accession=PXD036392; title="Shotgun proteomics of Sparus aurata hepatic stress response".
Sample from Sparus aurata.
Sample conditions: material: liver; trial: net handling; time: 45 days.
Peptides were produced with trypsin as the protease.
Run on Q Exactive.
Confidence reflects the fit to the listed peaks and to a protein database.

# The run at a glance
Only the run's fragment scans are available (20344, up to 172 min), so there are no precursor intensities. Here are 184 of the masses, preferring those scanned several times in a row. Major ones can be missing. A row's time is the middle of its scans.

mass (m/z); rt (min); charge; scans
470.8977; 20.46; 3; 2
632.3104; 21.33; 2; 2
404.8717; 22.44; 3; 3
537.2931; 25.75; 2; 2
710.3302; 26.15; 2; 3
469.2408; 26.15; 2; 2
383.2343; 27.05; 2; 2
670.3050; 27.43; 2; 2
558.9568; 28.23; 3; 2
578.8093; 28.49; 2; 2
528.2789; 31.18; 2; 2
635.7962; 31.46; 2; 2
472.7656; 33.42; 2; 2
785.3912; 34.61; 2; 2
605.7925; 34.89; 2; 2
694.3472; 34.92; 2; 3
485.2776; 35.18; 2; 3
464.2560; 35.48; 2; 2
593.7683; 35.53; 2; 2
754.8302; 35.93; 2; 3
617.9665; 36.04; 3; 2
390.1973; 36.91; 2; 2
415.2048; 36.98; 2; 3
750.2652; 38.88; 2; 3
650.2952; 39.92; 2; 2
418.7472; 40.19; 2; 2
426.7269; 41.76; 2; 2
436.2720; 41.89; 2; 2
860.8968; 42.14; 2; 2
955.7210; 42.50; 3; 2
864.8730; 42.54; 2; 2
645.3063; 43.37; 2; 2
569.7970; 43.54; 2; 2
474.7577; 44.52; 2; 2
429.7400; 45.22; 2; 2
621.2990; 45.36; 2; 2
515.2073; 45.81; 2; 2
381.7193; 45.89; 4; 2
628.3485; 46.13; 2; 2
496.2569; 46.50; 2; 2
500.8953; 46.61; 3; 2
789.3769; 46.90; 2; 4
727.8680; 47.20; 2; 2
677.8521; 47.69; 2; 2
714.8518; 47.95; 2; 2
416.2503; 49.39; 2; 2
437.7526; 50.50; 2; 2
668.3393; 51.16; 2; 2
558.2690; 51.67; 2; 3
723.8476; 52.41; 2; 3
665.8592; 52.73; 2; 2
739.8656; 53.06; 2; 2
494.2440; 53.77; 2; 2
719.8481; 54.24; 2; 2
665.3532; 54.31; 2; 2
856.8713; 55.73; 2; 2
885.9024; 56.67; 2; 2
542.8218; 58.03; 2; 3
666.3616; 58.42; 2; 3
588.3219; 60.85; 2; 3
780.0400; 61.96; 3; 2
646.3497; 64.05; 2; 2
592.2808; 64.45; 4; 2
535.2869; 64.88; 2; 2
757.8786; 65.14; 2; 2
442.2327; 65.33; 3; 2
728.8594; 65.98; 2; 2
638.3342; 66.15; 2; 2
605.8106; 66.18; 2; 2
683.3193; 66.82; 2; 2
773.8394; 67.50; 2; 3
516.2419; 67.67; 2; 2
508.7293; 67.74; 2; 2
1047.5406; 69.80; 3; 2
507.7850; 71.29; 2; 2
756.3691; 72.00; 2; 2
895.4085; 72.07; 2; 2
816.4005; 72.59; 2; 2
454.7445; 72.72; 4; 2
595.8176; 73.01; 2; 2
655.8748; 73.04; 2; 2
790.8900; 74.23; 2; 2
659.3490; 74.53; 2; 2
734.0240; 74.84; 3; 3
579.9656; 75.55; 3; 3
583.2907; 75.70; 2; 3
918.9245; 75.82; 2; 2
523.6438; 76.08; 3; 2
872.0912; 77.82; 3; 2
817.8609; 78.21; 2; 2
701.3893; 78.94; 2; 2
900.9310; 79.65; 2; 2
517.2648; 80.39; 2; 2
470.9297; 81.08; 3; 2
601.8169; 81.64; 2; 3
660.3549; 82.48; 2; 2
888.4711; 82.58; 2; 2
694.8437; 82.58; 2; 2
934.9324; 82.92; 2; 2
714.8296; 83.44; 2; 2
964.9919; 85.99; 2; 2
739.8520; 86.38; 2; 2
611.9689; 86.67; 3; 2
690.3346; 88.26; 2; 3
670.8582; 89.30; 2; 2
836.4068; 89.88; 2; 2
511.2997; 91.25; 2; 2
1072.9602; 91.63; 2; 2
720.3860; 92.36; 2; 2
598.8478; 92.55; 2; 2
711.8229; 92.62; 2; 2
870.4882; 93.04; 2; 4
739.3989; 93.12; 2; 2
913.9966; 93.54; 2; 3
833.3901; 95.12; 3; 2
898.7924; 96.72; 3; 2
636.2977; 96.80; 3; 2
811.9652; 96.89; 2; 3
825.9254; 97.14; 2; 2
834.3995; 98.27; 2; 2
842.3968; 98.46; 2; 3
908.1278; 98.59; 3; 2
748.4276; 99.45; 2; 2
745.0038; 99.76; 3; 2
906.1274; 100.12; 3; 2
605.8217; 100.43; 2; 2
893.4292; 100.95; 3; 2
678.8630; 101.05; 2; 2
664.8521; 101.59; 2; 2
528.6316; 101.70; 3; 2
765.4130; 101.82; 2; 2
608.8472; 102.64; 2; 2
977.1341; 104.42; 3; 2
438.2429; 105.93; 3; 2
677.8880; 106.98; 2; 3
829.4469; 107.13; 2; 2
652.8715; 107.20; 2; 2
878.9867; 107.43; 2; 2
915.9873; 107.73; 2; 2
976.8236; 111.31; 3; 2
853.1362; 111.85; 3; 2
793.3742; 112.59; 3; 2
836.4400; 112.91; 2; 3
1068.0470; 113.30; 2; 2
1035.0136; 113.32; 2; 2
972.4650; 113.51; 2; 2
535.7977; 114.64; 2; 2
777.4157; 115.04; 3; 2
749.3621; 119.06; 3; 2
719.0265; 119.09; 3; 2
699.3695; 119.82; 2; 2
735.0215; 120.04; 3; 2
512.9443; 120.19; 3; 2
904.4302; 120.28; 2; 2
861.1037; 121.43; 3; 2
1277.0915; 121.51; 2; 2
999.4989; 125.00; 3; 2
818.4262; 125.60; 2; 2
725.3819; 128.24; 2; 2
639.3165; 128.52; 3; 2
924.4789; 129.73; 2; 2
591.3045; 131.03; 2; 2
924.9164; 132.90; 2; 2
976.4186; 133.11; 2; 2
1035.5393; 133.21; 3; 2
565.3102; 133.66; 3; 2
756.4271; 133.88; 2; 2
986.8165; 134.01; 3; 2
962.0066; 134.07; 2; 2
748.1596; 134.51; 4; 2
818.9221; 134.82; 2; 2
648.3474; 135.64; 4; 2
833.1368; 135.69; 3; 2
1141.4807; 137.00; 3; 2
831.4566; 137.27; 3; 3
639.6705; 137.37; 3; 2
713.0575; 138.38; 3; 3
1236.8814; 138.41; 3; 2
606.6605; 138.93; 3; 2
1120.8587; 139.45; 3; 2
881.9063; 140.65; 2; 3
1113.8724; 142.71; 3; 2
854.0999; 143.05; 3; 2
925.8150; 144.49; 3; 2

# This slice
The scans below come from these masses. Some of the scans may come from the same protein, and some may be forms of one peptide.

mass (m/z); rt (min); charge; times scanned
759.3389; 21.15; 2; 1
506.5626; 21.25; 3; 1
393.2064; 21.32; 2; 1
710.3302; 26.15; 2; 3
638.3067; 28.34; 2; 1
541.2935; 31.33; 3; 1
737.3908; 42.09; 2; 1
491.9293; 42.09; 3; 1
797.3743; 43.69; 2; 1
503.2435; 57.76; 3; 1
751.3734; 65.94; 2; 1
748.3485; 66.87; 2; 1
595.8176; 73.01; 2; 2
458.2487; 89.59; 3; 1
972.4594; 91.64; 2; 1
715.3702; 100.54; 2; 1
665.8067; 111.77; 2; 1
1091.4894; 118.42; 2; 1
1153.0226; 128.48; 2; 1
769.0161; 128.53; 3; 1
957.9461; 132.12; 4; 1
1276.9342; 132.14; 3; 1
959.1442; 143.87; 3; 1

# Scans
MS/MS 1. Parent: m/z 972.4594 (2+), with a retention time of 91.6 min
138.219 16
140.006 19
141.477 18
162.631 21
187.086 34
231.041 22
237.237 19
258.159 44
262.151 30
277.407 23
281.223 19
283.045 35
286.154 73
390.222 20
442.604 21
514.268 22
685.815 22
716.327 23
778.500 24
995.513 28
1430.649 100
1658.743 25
Annotated peaks: none
Call: not identified

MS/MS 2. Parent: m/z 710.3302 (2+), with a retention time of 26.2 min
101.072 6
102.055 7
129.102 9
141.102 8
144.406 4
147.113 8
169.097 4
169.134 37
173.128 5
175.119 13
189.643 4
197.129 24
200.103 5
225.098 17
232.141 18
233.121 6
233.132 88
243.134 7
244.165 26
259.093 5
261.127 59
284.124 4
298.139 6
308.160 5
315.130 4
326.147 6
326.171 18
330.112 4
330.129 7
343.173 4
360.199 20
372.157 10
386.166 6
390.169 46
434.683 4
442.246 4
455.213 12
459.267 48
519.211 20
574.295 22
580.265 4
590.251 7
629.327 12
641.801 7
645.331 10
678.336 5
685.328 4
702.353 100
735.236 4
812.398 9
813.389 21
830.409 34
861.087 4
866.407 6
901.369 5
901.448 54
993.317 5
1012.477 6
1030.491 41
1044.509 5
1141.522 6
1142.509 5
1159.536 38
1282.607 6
Annotated peaks: imm. Q 101.07, imm. E 102.06, y1 175.12, b2-64 197.13, internal AQ 200.10, y2 232.14, a2 233.13, internal LE 243.13, internal EE 259.09, b2 261.13, b3-64 326.17, internal EEA 330.13, y3-17 343.17, y3 360.20, b3-18 372.16, internal EAQG 386.17, b3 390.17, b4-64 455.21, y4 459.27, b4 519.21, y5 574.30, y11^2 580.27, b5 590.25, y6 645.33, parent-64^2 678.34, y7-17 685.33, y7 702.35, y8-18 812.40, y8-17 813.39, y8 830.41, y9 901.45, y10-18 1012.48, y10 1030.49, y11-18 1141.52, y11-17 1142.51, y11 1159.54
Call: M[+15.9949]LEEAQGADVQGR, 0.99
From: Nucleolin (ncl, A0A671Z3U5)

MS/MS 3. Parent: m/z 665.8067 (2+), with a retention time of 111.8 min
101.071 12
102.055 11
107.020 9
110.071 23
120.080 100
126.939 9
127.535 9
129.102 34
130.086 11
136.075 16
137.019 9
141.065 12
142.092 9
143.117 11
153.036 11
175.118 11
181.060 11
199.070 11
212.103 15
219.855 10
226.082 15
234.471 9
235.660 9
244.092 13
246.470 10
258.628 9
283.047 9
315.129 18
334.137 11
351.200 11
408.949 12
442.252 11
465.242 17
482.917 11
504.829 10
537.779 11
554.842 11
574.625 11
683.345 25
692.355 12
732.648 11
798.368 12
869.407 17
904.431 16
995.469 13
Annotated peaks: a1 101.07, imm. F 120.08, y1-18 129.10, y1-17 130.09, b2-18 226.08, b2 244.09, b3 315.13, internal DAF 334.14, y3 351.20, y4 465.24, y6 683.35, y7 798.37, y8 869.41
Call: QDAFADFANFGK, 0.99
From: Clathrin interactor 1a (clint1a, A0A671Z374)

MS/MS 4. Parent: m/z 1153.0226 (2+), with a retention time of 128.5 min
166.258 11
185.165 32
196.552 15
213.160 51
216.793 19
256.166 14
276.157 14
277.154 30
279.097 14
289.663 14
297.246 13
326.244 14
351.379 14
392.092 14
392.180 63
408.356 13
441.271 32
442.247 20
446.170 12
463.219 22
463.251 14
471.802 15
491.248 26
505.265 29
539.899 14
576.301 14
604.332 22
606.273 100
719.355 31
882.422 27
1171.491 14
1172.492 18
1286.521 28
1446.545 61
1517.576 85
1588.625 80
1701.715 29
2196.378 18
Annotated peaks: a2 185.17, b2 213.16, internal LAA 256.17, y2 276.16, internal YL 277.15, internal DY 279.10, b3 326.24, internal LDY 392.18, b4 441.27, internal DYLA 463.22, internal VLDY 491.25, internal LDYL 505.27, b5 604.33, y5 606.27, y6 719.36, y7 882.42, y9 1171.49, y9 iso1 1172.49, y10 1286.52, y11 1446.55, y12 1517.58, y13 1588.63, y14 1701.72
Call: LVLDYLAAC[+57.0215]DEC[+57.0215]YISDQEK, 0.98
From: Glycine--tRNA ligase (GARS1, A0A671WF47)

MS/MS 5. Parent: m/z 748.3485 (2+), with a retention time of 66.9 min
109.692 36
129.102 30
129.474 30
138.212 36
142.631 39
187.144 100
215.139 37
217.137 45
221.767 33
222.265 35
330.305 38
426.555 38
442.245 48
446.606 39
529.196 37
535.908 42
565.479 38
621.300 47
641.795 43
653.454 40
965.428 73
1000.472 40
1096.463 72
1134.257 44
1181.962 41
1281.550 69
Annotated peaks: a2 187.14, b2 215.14, y5 621.30, y8 965.43, y9 1096.46, y11 1281.55
Call: TLGQMTDQVSEMR, 0.90
From: Vinculin (VCL, A0A671YIS2)

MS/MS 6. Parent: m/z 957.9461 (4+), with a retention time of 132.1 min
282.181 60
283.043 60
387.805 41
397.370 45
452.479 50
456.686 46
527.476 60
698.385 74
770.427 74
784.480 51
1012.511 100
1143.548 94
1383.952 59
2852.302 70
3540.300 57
Annotated peaks: b3-18 282.18, y5 698.39, y8 1012.51, y9 1143.55
Call: LVSLSEQNLVDC[+57.0215]SRPEGNEGC[+57.0215]NGGLMDQAFQYIK, 0.60; alternatively another sequence or form, 0.40
From: Cathepsin L (CTSL, A0A2R2YUM7), if the peptide is right

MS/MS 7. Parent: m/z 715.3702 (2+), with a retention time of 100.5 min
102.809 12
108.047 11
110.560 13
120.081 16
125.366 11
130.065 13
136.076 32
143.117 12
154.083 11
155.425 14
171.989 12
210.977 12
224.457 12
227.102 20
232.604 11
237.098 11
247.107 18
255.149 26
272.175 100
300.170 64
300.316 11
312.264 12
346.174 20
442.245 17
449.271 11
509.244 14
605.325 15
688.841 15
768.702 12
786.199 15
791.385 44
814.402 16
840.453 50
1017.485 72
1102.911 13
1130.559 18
Annotated peaks: internal PE 227.10, a2 272.18, b2 300.17, y9^2 509.24, y5 605.33, y7 791.39, y9 1017.49, y10 1130.56
Call: WLLPEGEISTER, 0.90
From: Endoplasmic reticulum resident protein 27 (erp27, A0A671YHN1)

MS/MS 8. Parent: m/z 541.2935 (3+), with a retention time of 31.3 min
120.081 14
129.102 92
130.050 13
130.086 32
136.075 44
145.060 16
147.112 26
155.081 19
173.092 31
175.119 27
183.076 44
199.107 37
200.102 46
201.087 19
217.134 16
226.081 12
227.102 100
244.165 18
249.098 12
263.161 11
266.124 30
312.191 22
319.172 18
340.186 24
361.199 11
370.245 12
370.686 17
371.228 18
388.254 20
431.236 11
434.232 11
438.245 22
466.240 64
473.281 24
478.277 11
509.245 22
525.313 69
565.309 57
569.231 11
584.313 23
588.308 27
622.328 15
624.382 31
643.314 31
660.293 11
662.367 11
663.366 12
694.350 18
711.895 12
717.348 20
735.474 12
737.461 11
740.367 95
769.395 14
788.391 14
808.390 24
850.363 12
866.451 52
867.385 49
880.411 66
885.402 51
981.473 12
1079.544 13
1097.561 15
Annotated peaks: y1-18 129.10, y1-17 130.09, y1 147.11, a2 173.09, b2-18 183.08, b2 201.09, y4^2 263.16, y3-18 370.25, y3-17 371.23, y3 388.25, b4-18 438.25, internal LVHQ 478.28, y4 525.31, y5 624.38, y6 737.46, b8-18 867.39, b8 885.40, b10-18 1079.54, b10 1097.56
Call: EAVREQGDLVHQLK, 0.90
From: a variant or close relative of Glycine--tRNA ligase (GARS1, A0A671WF47)

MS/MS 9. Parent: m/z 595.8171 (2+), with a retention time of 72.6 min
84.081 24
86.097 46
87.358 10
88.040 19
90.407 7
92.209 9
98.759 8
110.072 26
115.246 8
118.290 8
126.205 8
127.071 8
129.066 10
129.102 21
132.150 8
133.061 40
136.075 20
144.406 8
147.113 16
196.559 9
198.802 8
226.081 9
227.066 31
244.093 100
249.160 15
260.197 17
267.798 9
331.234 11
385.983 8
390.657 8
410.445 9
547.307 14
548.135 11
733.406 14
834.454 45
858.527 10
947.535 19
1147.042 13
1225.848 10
Annotated peaks: imm. K-17 84.08, imm. L/I 86.10, a1 88.04, y1-18 129.10, y1 147.11, b2-18 226.08, b2-17 227.07, b2 244.09, y2 260.20, y3 331.23, y5 547.31, y7 733.41, y8 834.45, y9 947.54
Call: DQLTSVSEALK, 0.99
From: C-type lectin domain family 10 member A (CLEC10A, A0A0E3EKP6)

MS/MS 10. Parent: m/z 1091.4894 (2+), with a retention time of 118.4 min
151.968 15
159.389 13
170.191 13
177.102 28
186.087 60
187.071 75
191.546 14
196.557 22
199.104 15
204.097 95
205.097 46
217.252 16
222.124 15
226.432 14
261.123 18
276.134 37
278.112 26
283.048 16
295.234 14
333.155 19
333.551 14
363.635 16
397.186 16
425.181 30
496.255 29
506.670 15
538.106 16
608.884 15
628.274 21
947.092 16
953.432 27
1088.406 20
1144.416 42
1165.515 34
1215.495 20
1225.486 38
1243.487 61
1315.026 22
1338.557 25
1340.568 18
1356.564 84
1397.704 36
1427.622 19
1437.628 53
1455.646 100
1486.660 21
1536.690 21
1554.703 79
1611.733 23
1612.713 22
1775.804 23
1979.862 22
Annotated peaks: internal GF-28 177.10, y2-18 186.09, y2-17 187.07, y2 204.10, internal GF 205.10, internal FQ 276.13, internal GYG 278.11, y3-18 333.16, internal GYGF 425.18, y6 628.27, b10 1144.42, a11 1215.50, b11-18 1225.49, b11 1243.49, b12-18 1338.56, b12 1356.56, b13-18 1437.63, b13 1455.65, b14-18 1536.69, b14 1554.70, b15 1611.73
Call: EC[+57.0215]SSEELDHGVLVVGYGFQG, 0.90
From: Cathepsin L (CTSL, A0A2R2YUM7)

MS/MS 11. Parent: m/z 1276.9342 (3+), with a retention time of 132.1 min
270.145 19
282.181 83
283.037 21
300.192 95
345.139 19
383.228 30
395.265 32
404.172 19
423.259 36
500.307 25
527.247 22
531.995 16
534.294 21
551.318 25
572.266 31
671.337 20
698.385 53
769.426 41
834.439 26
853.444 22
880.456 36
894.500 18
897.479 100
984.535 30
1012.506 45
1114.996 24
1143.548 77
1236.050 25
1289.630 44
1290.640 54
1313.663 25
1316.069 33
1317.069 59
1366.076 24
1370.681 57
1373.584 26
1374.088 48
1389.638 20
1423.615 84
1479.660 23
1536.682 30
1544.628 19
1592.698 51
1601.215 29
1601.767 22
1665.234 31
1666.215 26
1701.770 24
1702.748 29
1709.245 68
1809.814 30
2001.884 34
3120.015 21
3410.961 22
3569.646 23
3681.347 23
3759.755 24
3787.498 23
Annotated peaks: b3-18 282.18, b3 300.19, internal SEQ 345.14, b4-18 395.27, internal C[+57.0215]SR 404.17, y3 423.26, b5 500.31, y4-17 534.29, y4 551.32, y5 698.39, y6 769.43, b8-18 853.44, y7-17 880.46, y7 897.48, b9 984.54, y8 1012.51, y9 1143.55, y22^2 1236.05, y11 1313.66, y23^2 1316.07, y12 1370.68, y24^2 1373.58, y24^2 iso1 1374.09, y26^2 1479.66, y27^2 1536.68, y29^2 1665.23, y15 1701.77, y18 2001.88
Call: LVSLSEQNLVDC[+57.0215]SRPEGNEGC[+57.0215]NGGLMDQAFQYIK, 0.90
From: Cathepsin L (CTSL, A0A2R2YUM7)

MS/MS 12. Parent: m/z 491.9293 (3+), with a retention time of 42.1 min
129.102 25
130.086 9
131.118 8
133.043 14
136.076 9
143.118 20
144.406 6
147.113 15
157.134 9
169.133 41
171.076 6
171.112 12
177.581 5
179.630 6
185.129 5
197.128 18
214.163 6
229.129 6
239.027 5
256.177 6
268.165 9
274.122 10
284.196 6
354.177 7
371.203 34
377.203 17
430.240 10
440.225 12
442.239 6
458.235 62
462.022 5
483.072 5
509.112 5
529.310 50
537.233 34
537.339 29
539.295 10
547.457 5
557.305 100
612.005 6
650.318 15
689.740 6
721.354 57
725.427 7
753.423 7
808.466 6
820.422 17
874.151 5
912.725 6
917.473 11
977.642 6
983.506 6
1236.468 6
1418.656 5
Annotated peaks: y1-18 129.10, y1-17 130.09, imm. C(cam) 133.04, internal VA-28 143.12, y1 147.11, internal AI-28 157.13, internal VP-28 169.13, internal VA 171.11, internal AI 185.13, internal VP 197.13, b2 256.18, internal PVA 268.17, internal IC[+57.0215] 274.12, internal VAI 284.20, b3-17 354.18, b3 371.20, y3 377.20, a4 430.24, b4-18 440.23, b4 458.24, a5 529.31, y4 537.23, b5-18 539.30, b5 557.31, y5 650.32, y6 721.35, a7 725.43, b7 753.42, y7 820.42, y8 917.47
Call: RVDSVPVAIC[+57.0215]TEK, 0.99
From: Endoplasmic reticulum resident protein 27 (erp27, A0A671YHN1)

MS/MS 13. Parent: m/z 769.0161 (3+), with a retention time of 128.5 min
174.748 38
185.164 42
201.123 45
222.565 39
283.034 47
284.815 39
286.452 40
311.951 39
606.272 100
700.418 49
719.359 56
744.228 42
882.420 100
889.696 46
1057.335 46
Same neutral mass as scan 4, in a different charge state and at about the same time. Recurring here: that scan's y5, y6 and y7.
Annotated peaks: a2 185.16, y5 606.27, y6 719.36, y7 882.42
Call: LVLDYLAAC[+57.0215]DEC[+57.0215]YISDQEK, 0.60; alternatively another sequence or form, 0.40
From: Glycine--tRNA ligase (GARS1, A0A671WF47), if the peptide is right

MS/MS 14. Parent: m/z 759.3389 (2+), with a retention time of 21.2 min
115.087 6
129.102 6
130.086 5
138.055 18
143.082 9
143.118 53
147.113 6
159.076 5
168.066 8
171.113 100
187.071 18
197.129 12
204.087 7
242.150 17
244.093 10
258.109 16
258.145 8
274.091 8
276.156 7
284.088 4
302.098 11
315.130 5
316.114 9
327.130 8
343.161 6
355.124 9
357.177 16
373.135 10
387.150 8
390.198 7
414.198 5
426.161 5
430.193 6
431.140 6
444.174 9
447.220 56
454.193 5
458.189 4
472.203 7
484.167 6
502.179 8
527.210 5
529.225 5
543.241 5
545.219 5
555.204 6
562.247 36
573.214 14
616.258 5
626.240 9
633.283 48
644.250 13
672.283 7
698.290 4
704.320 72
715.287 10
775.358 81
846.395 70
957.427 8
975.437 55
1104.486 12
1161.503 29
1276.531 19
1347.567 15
Annotated peaks: internal AA-28 115.09, y1-18 129.10, y1-17 130.09, internal AA 143.08, a2 143.12, y1 147.11, internal AD-28 159.08, b2 171.11, internal AD 187.07, b3 242.15, internal NE 244.09, internal AAD 258.11, y2-18 258.15, y2 276.16, internal DGE-18 284.09, internal DGE 302.10, internal AADG 315.13, internal GEE 316.11, internal EAAA 343.16, b4 357.18, internal ADGE 373.14, internal GEEA 387.15, y3 390.20, b5 414.20, y4-17 430.19, internal DGEE 431.14, y4 447.22, b6 543.24, y5-17 545.22, y5 562.25, y6-17 616.26, y6 633.28, b7 672.28, y7 704.32, y8 775.36, y9 846.40, y10-18 957.43, y10 975.44, y11 1104.49, y12 1161.50, y13 1276.53, y14 1347.57
Call: VAADGEEAAAADGNEK, 0.99
From: H/ACA ribonucleoprotein complex subunit 2 (NHP2, A0A671TMP1)

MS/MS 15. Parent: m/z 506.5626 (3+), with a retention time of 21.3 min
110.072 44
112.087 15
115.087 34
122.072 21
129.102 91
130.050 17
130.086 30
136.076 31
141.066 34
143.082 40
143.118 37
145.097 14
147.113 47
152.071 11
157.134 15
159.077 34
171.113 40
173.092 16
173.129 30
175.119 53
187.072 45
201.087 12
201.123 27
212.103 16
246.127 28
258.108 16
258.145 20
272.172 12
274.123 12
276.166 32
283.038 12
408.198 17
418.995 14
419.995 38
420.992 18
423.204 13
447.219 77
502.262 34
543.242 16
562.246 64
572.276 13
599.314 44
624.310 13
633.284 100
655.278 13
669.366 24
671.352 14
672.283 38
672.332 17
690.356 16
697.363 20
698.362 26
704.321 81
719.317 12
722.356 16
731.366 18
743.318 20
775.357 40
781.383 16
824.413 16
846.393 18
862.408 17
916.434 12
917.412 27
Same neutral mass as scan 14, in a different charge state and at about the same time. Shared peaks include scan 14's b7, y1, y4, y5, y6, y7, y8 and y9.
Annotated peaks: y1-18 129.10, y1-17 130.09, a2 143.12, y1 147.11, b2 171.11, internal AAD 258.11, y2-18 258.15, y4 447.22, b6 543.24, y5 562.25, y6 633.28, b7 672.28, y7 704.32, b8 743.32, y8 775.36, y9 846.39
Call: VAADGEEAAAADGNEK, 0.99
From: H/ACA ribonucleoprotein complex subunit 2 (NHP2, A0A671TMP1)

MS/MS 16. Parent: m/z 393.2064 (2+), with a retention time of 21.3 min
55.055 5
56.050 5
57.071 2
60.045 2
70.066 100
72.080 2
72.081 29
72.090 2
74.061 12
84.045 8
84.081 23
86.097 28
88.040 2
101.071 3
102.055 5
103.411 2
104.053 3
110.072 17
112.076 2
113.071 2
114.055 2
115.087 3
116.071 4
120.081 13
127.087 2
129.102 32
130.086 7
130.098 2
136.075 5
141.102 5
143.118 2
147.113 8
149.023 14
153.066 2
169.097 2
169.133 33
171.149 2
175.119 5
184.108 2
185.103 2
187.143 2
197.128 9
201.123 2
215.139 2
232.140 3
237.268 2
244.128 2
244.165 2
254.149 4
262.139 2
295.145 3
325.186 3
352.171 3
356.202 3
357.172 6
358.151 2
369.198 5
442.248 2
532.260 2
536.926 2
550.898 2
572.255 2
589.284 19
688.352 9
Annotated peaks: imm. P 70.07, imm. V 72.08, imm. H 110.07, imm. Y 136.08, a2 169.13, y1 175.12, b2 197.13, y2 232.14, b3 254.15, y5^2 295.15, y3-17 352.17, internal GYH 358.15, y3 369.20, y4 532.26, y5-17 572.26, y5 589.28, y6 688.35
Call: PVGYHGR, 0.99
From: Fumarylacetoacetase (FAH, A0A671THB9)

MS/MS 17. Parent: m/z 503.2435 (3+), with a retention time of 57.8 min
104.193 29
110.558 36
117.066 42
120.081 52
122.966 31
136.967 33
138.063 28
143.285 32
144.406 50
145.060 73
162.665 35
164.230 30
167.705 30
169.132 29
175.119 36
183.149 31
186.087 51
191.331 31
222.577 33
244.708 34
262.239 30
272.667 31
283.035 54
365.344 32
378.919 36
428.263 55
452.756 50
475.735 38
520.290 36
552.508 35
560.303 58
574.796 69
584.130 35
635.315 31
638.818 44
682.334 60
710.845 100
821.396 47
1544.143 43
Annotated peaks: a2 117.07, b2 145.06, y1 175.12, y7^2 452.76, y4 520.29, y5 635.32, y10^2 638.82, y11^2 682.33, y12^2 710.85
Call: SGSENELRDMITR, 0.99
From: Alpha-amylase (LOC115571918, A0A671YDE8)

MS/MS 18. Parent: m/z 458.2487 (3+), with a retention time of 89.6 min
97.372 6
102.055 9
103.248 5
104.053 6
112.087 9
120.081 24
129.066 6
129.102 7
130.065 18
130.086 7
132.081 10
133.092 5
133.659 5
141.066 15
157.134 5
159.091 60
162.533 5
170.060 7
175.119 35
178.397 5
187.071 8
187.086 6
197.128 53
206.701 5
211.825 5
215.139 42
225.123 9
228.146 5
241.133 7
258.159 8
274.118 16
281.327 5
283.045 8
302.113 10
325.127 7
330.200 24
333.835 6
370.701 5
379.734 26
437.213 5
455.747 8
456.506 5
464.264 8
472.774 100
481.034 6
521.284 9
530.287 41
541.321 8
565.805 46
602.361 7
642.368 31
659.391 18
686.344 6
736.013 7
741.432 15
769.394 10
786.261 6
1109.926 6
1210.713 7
Annotated peaks: a1 102.06, imm. R-17 112.09, imm. W 159.09, y1 175.12, internal AD 187.07, a2 215.14, b2-18 225.12, internal DW-28 274.12, internal DW 302.11, y5^2 330.20, y6^2 379.73, y7-17^2 464.26, y7^2 472.77, y8-18^2 521.28, y8^2 530.29, y4-17 541.32, y9^2 565.81, y5-17 642.37, y5 659.39, y6-17 741.43
Call: ELADWVTNLRR, 0.99
From: Ferritin (fth1a, A0A671TR55)

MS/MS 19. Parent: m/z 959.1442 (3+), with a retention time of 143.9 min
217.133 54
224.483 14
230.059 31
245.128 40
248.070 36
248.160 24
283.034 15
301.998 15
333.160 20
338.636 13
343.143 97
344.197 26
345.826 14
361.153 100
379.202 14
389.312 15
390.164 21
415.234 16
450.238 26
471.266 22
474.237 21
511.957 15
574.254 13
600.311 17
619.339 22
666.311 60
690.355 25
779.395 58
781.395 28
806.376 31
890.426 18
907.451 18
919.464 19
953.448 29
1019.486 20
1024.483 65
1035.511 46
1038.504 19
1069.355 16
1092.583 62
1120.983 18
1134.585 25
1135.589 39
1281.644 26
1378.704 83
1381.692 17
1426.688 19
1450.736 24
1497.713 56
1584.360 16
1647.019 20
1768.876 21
Annotated peaks: internal PF-28 217.13, b2-18 230.06, internal PF 245.13, b2 248.07, y2 248.16, a3 333.16, b3-18 343.14, internal PFV 344.20, b3 361.15, y3 379.20, internal APFV 415.23, y4 450.24, b4 474.24, internal PFVQQ 600.31, y6 666.31, y7 779.40, y8-17 890.43, y8 907.45, y9 1035.51, y10 1134.59, y11 1281.64, y12 1378.70, b12 1426.69, b13 1497.71
Call: C[+57.0215]SILPLSHNQEFAPFVQQLSEAMTK, 0.99
From: Glycine--tRNA ligase (GARS1, A0A671WF47)

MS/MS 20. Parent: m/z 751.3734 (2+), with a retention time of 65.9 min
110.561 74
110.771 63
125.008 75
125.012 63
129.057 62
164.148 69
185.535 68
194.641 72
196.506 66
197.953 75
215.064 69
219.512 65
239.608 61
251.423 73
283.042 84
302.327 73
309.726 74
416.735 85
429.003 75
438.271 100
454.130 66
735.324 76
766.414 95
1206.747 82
Annotated peaks: y5 735.32, b7 766.41
Call: LGLRNPDVC[+57.0215]WDR with an M+1 precursor, 0.45; alternatively another sequence or form, 0.55
From: Cytochrome c oxidase subunit NDUFA4 (NDUFA4, A0A0F6MWY3), if the peptide is right

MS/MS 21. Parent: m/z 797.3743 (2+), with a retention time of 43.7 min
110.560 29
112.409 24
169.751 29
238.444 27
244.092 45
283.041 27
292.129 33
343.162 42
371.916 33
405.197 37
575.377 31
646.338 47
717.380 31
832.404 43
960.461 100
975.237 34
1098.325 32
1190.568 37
Annotated peaks: internal DQ 244.09, internal QY 292.13, b3 343.16, y3 405.20, y6 646.34, y7 717.38, y8 832.40, y10 960.46
Call: VDQYQGADAAGLEEK, 0.90
From: Thioredoxin-like 1 (TXNL1, A0A671V7N9)

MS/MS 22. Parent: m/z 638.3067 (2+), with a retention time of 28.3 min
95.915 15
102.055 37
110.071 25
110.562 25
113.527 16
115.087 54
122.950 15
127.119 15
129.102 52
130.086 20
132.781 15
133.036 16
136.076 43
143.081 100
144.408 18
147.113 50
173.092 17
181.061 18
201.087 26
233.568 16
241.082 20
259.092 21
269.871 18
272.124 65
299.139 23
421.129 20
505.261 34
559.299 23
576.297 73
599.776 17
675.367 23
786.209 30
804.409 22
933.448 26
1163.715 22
Annotated peaks: imm. E 102.06, a2 115.09, y1-18 129.10, y1-17 130.09, b2 143.08, y1 147.11, internal AT 173.09, internal AE 201.09, internal EE-18 241.08, internal EE 259.09, b3 272.12, y5 505.26, y6 576.30, y7 675.37, y8 804.41, y9 933.45
Call: AAEAEEVATDAAK, 0.99
From: ATPase family AAA domain containing 3A (ATAD3A, A0A671VQ31)

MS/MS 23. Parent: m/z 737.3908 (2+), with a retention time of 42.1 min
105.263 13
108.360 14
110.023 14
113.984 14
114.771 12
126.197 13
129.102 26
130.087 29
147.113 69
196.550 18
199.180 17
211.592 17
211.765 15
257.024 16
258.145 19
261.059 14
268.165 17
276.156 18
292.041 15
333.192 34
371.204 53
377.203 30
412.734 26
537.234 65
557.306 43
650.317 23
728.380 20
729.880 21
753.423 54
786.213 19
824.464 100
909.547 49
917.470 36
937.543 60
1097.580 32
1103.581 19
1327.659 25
Same neutral mass as scan 12, at another charge and at about the same time. Shared peaks include that scan's b3, b5, b7, y1, y3, y4, y5 and y8.
Annotated peaks: y1-18 129.10, y1-17 130.09, y1 147.11, y2-18 258.15, internal PVA 268.17, y2 276.16, b3 371.20, y3 377.20, b8^2 412.73, y4 537.23, b5 557.31, y5 650.32, parent-18^2 728.38, b7 753.42, b8 824.46, a9 909.55, y8 917.47, b9 937.54, b10 1097.58, y10 1103.58, b12 1327.66
Call: RVDSVPVAIC[+57.0215]TEK, 0.99
From: Endoplasmic reticulum resident protein 27 (erp27, A0A671YHN1)

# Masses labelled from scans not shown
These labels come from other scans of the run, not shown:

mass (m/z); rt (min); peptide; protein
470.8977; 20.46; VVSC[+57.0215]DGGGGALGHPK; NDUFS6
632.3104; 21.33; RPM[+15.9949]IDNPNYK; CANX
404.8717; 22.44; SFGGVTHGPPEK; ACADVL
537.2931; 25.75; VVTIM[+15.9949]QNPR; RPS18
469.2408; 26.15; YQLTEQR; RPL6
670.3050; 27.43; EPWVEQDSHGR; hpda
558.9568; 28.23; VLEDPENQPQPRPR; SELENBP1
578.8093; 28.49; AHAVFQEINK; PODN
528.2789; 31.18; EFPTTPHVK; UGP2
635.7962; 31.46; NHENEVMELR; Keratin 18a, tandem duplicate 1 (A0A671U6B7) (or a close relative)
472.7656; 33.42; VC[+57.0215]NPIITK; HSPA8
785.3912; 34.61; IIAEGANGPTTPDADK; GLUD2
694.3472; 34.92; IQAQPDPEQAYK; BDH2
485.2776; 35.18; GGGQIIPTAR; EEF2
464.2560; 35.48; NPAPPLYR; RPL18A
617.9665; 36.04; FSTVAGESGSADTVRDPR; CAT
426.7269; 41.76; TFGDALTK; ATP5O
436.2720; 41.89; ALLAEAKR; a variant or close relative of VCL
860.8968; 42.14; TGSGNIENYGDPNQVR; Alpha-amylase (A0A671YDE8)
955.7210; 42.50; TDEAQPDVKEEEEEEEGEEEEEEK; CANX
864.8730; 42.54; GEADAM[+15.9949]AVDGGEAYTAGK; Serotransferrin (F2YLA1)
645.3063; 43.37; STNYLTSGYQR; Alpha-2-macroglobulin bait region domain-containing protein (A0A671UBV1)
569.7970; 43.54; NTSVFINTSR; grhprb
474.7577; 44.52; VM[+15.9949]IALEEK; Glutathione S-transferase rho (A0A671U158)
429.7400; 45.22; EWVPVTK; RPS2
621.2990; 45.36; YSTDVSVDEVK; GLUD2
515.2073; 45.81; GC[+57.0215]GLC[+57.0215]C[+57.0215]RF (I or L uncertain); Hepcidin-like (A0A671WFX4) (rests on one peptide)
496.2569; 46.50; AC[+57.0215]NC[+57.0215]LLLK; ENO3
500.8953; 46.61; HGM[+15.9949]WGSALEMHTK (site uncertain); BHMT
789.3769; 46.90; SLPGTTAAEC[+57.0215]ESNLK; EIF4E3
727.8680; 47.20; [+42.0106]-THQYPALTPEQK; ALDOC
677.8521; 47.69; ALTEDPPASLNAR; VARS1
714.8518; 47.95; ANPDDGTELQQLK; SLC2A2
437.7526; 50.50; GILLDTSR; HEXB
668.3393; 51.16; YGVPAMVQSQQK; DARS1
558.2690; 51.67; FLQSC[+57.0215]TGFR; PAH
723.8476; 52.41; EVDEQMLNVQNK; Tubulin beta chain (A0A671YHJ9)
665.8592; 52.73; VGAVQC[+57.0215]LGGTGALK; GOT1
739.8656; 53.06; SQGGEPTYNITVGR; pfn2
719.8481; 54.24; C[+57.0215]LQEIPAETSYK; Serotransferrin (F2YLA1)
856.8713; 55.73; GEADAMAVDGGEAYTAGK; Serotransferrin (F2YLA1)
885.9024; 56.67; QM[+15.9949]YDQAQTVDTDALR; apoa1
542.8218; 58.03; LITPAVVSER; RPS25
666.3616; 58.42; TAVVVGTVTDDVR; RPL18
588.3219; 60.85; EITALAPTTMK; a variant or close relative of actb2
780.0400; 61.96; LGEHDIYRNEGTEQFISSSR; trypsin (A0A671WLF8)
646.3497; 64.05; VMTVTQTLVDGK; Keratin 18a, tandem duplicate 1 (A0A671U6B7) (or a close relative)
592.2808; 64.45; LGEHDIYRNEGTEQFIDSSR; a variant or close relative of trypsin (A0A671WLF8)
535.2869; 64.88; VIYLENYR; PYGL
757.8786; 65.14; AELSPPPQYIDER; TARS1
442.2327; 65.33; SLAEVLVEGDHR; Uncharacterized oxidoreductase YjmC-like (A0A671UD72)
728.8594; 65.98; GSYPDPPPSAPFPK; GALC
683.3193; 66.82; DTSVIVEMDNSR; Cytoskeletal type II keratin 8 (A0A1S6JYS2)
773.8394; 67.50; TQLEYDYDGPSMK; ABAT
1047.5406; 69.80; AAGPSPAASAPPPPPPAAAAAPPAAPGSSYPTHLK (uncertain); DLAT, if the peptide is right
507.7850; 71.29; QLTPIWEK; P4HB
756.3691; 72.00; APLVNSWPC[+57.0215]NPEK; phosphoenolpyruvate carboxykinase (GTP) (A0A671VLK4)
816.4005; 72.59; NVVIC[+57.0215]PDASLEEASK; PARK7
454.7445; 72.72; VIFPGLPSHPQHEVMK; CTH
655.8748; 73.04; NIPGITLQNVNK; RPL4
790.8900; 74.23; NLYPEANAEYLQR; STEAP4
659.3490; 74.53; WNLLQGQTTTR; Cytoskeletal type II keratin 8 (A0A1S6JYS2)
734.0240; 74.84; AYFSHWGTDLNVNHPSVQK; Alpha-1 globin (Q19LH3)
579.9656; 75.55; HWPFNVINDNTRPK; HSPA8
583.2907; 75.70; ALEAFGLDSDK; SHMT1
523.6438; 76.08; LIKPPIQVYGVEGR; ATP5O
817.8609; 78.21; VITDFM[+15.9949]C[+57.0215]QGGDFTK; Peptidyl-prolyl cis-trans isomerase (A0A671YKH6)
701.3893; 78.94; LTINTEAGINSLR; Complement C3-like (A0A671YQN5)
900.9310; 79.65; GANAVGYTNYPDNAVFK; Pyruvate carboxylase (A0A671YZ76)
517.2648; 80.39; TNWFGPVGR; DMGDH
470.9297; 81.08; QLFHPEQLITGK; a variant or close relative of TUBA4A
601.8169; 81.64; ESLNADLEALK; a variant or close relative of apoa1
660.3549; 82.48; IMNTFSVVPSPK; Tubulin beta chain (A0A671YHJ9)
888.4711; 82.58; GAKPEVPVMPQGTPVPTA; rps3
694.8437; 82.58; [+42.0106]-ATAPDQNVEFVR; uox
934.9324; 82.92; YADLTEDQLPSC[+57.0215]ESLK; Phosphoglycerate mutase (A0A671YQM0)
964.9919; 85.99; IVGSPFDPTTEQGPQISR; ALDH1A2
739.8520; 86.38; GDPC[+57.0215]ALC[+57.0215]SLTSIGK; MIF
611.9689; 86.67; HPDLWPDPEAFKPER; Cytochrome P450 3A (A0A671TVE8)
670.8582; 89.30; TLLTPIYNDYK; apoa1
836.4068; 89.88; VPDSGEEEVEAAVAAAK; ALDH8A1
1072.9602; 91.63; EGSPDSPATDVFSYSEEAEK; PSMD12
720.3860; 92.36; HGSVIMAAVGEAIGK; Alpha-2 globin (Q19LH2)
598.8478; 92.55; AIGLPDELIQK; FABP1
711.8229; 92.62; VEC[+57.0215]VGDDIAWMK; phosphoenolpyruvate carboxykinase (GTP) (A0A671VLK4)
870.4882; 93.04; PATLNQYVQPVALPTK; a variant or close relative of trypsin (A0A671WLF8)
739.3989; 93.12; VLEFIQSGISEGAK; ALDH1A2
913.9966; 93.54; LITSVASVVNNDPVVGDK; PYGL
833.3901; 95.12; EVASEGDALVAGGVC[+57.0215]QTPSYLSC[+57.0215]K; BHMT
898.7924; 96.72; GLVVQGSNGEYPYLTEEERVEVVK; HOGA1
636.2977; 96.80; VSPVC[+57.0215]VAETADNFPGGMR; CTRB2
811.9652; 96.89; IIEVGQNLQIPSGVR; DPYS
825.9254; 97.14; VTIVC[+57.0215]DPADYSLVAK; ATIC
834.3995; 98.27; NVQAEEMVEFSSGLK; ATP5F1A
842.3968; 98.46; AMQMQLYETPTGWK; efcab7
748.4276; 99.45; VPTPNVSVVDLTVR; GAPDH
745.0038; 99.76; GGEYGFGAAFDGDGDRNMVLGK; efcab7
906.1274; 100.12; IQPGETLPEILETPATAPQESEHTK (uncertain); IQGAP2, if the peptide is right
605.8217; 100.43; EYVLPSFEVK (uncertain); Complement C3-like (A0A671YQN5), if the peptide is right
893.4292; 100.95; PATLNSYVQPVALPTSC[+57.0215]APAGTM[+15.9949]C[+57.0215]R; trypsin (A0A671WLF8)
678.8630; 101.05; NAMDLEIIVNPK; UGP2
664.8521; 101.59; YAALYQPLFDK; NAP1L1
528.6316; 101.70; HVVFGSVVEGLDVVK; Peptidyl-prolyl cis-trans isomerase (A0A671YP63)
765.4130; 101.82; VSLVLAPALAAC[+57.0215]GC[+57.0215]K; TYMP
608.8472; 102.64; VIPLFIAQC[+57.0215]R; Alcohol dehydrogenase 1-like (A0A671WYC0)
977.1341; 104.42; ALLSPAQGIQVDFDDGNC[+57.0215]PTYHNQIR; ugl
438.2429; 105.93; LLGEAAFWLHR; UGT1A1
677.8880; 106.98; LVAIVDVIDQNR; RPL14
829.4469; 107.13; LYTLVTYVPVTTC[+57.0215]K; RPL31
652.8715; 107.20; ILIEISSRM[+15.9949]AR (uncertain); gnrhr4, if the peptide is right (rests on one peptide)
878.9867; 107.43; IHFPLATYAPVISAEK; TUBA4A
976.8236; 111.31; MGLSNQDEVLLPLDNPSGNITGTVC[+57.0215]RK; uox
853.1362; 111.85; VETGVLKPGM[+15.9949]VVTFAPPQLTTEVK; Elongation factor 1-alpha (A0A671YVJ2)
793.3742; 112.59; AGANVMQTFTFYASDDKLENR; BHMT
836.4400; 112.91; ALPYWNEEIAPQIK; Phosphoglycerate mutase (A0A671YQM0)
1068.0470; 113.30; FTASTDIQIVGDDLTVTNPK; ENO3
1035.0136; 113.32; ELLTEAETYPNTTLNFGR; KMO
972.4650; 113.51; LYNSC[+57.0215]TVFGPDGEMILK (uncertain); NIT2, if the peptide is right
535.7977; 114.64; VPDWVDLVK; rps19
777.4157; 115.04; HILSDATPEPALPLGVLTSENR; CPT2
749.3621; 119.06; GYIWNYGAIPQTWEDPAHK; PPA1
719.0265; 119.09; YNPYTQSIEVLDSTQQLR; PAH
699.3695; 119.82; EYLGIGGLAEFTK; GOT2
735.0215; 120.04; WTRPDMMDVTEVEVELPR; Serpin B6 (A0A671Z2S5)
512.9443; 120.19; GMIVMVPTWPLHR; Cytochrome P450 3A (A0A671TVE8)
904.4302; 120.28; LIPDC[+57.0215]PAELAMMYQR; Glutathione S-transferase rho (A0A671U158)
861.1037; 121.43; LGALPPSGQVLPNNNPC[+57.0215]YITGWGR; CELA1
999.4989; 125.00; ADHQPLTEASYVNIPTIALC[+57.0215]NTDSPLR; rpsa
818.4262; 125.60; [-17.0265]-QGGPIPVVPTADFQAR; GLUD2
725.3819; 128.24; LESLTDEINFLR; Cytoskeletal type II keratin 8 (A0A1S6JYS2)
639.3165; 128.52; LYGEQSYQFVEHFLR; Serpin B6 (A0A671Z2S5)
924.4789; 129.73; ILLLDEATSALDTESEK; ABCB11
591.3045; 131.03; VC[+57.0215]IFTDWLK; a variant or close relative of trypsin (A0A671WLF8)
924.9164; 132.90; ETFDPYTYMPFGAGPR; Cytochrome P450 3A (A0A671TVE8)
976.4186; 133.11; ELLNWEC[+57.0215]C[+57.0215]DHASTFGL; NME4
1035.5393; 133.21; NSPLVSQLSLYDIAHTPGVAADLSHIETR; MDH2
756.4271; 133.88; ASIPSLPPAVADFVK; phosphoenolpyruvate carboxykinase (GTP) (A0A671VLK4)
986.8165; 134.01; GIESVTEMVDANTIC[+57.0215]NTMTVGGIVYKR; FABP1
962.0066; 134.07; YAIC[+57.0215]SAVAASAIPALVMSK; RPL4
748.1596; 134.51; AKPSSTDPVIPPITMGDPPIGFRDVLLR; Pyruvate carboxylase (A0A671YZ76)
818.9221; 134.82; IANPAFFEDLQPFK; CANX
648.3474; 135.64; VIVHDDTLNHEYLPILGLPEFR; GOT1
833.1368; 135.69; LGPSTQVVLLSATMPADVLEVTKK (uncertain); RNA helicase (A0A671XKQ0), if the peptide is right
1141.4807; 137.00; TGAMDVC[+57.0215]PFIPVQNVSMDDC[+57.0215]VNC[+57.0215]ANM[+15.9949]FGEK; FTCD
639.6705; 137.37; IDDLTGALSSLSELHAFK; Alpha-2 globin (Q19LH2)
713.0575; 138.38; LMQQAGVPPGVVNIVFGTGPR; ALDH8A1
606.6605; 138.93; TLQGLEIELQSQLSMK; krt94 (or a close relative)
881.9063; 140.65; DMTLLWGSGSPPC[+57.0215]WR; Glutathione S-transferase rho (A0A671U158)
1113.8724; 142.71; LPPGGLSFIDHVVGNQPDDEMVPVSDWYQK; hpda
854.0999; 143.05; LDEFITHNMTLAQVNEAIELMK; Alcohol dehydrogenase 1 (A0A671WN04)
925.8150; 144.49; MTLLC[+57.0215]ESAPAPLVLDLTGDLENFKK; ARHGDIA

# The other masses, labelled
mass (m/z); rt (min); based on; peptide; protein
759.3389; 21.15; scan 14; VAADGEEAAAADGNEK; NHP2
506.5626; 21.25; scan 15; VAADGEEAAAADGNEK; NHP2
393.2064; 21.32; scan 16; PVGYHGR; FAH
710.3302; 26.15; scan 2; M[+15.9949]LEEAQGADVQGR; ncl
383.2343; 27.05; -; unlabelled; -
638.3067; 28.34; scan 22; AAEAEEVATDAAK; ATAD3A
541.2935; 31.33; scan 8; EAVREQGDLVHQLK; a variant or close relative of GARS1
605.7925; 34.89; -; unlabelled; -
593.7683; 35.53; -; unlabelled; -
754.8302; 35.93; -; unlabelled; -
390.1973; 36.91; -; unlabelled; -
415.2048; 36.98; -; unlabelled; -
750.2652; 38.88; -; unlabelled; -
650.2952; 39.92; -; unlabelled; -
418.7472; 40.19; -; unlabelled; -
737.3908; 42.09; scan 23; RVDSVPVAIC[+57.0215]TEK; erp27
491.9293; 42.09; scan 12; RVDSVPVAIC[+57.0215]TEK; erp27
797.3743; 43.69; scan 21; VDQYQGADAAGLEEK; TXNL1
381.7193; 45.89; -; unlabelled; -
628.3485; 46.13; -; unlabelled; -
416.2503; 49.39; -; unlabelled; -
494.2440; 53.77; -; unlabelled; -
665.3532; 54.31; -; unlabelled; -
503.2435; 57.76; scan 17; SGSENELRDMITR; Alpha-amylase (A0A671YDE8)
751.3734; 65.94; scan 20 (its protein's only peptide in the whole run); LGLRNPDVC[+57.0215]WDR with an M+1 precursor (only a guess); NDUFA4, if the peptide is right (rests on one peptide)
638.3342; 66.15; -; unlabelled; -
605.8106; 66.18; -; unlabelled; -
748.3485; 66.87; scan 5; TLGQMTDQVSEMR; VCL
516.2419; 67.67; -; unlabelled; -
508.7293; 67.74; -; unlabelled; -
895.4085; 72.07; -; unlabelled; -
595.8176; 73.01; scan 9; DQLTSVSEALK; CLEC10A
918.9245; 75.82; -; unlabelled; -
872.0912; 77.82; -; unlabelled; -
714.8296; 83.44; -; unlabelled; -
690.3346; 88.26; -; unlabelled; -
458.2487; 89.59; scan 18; ELADWVTNLRR; fth1a
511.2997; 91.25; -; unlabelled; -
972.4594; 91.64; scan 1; unlabelled; -
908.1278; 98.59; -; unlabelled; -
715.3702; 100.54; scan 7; WLLPEGEISTER; erp27
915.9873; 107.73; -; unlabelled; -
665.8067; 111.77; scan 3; QDAFADFANFGK; clint1a
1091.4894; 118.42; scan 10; EC[+57.0215]SSEELDHGVLVVGYGFQG; CTSL
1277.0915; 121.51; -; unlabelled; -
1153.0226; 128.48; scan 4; LVLDYLAAC[+57.0215]DEC[+57.0215]YISDQEK; GARS1
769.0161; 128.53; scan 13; LVLDYLAAC[+57.0215]DEC[+57.0215]YISDQEK (uncertain); GARS1, if the peptide is right
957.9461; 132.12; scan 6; LVSLSEQNLVDC[+57.0215]SRPEGNEGC[+57.0215]NGGLMDQAFQYIK (uncertain); CTSL, if the peptide is right
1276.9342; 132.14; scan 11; LVSLSEQNLVDC[+57.0215]SRPEGNEGC[+57.0215]NGGLMDQAFQYIK; CTSL
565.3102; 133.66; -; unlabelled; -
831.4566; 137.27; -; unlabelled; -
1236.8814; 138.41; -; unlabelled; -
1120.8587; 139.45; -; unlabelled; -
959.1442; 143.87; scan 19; C[+57.0215]SILPLSHNQEFAPFVQQLSEAMTK; GARS1

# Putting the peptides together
- Scans 4, 8 and 19: 3 peptides of Glycine--tRNA ligase (GARS1, A0A671WF47) or of its close relatives. Scan 13 may belong here too.
- Scans 7, 12 and 23: 2 peptides of Endoplasmic reticulum resident protein 27 (erp27, A0A671YHN1). These scans cover residues 64-76 and 216-227 of its 254 residues.
- Scans 10 and 11: 2 peptides of Cathepsin L (CTSL, A0A2R2YUM7). These scans cover residues 159-192 and 271-290 of its 336 residues. Scan 6 may belong here too.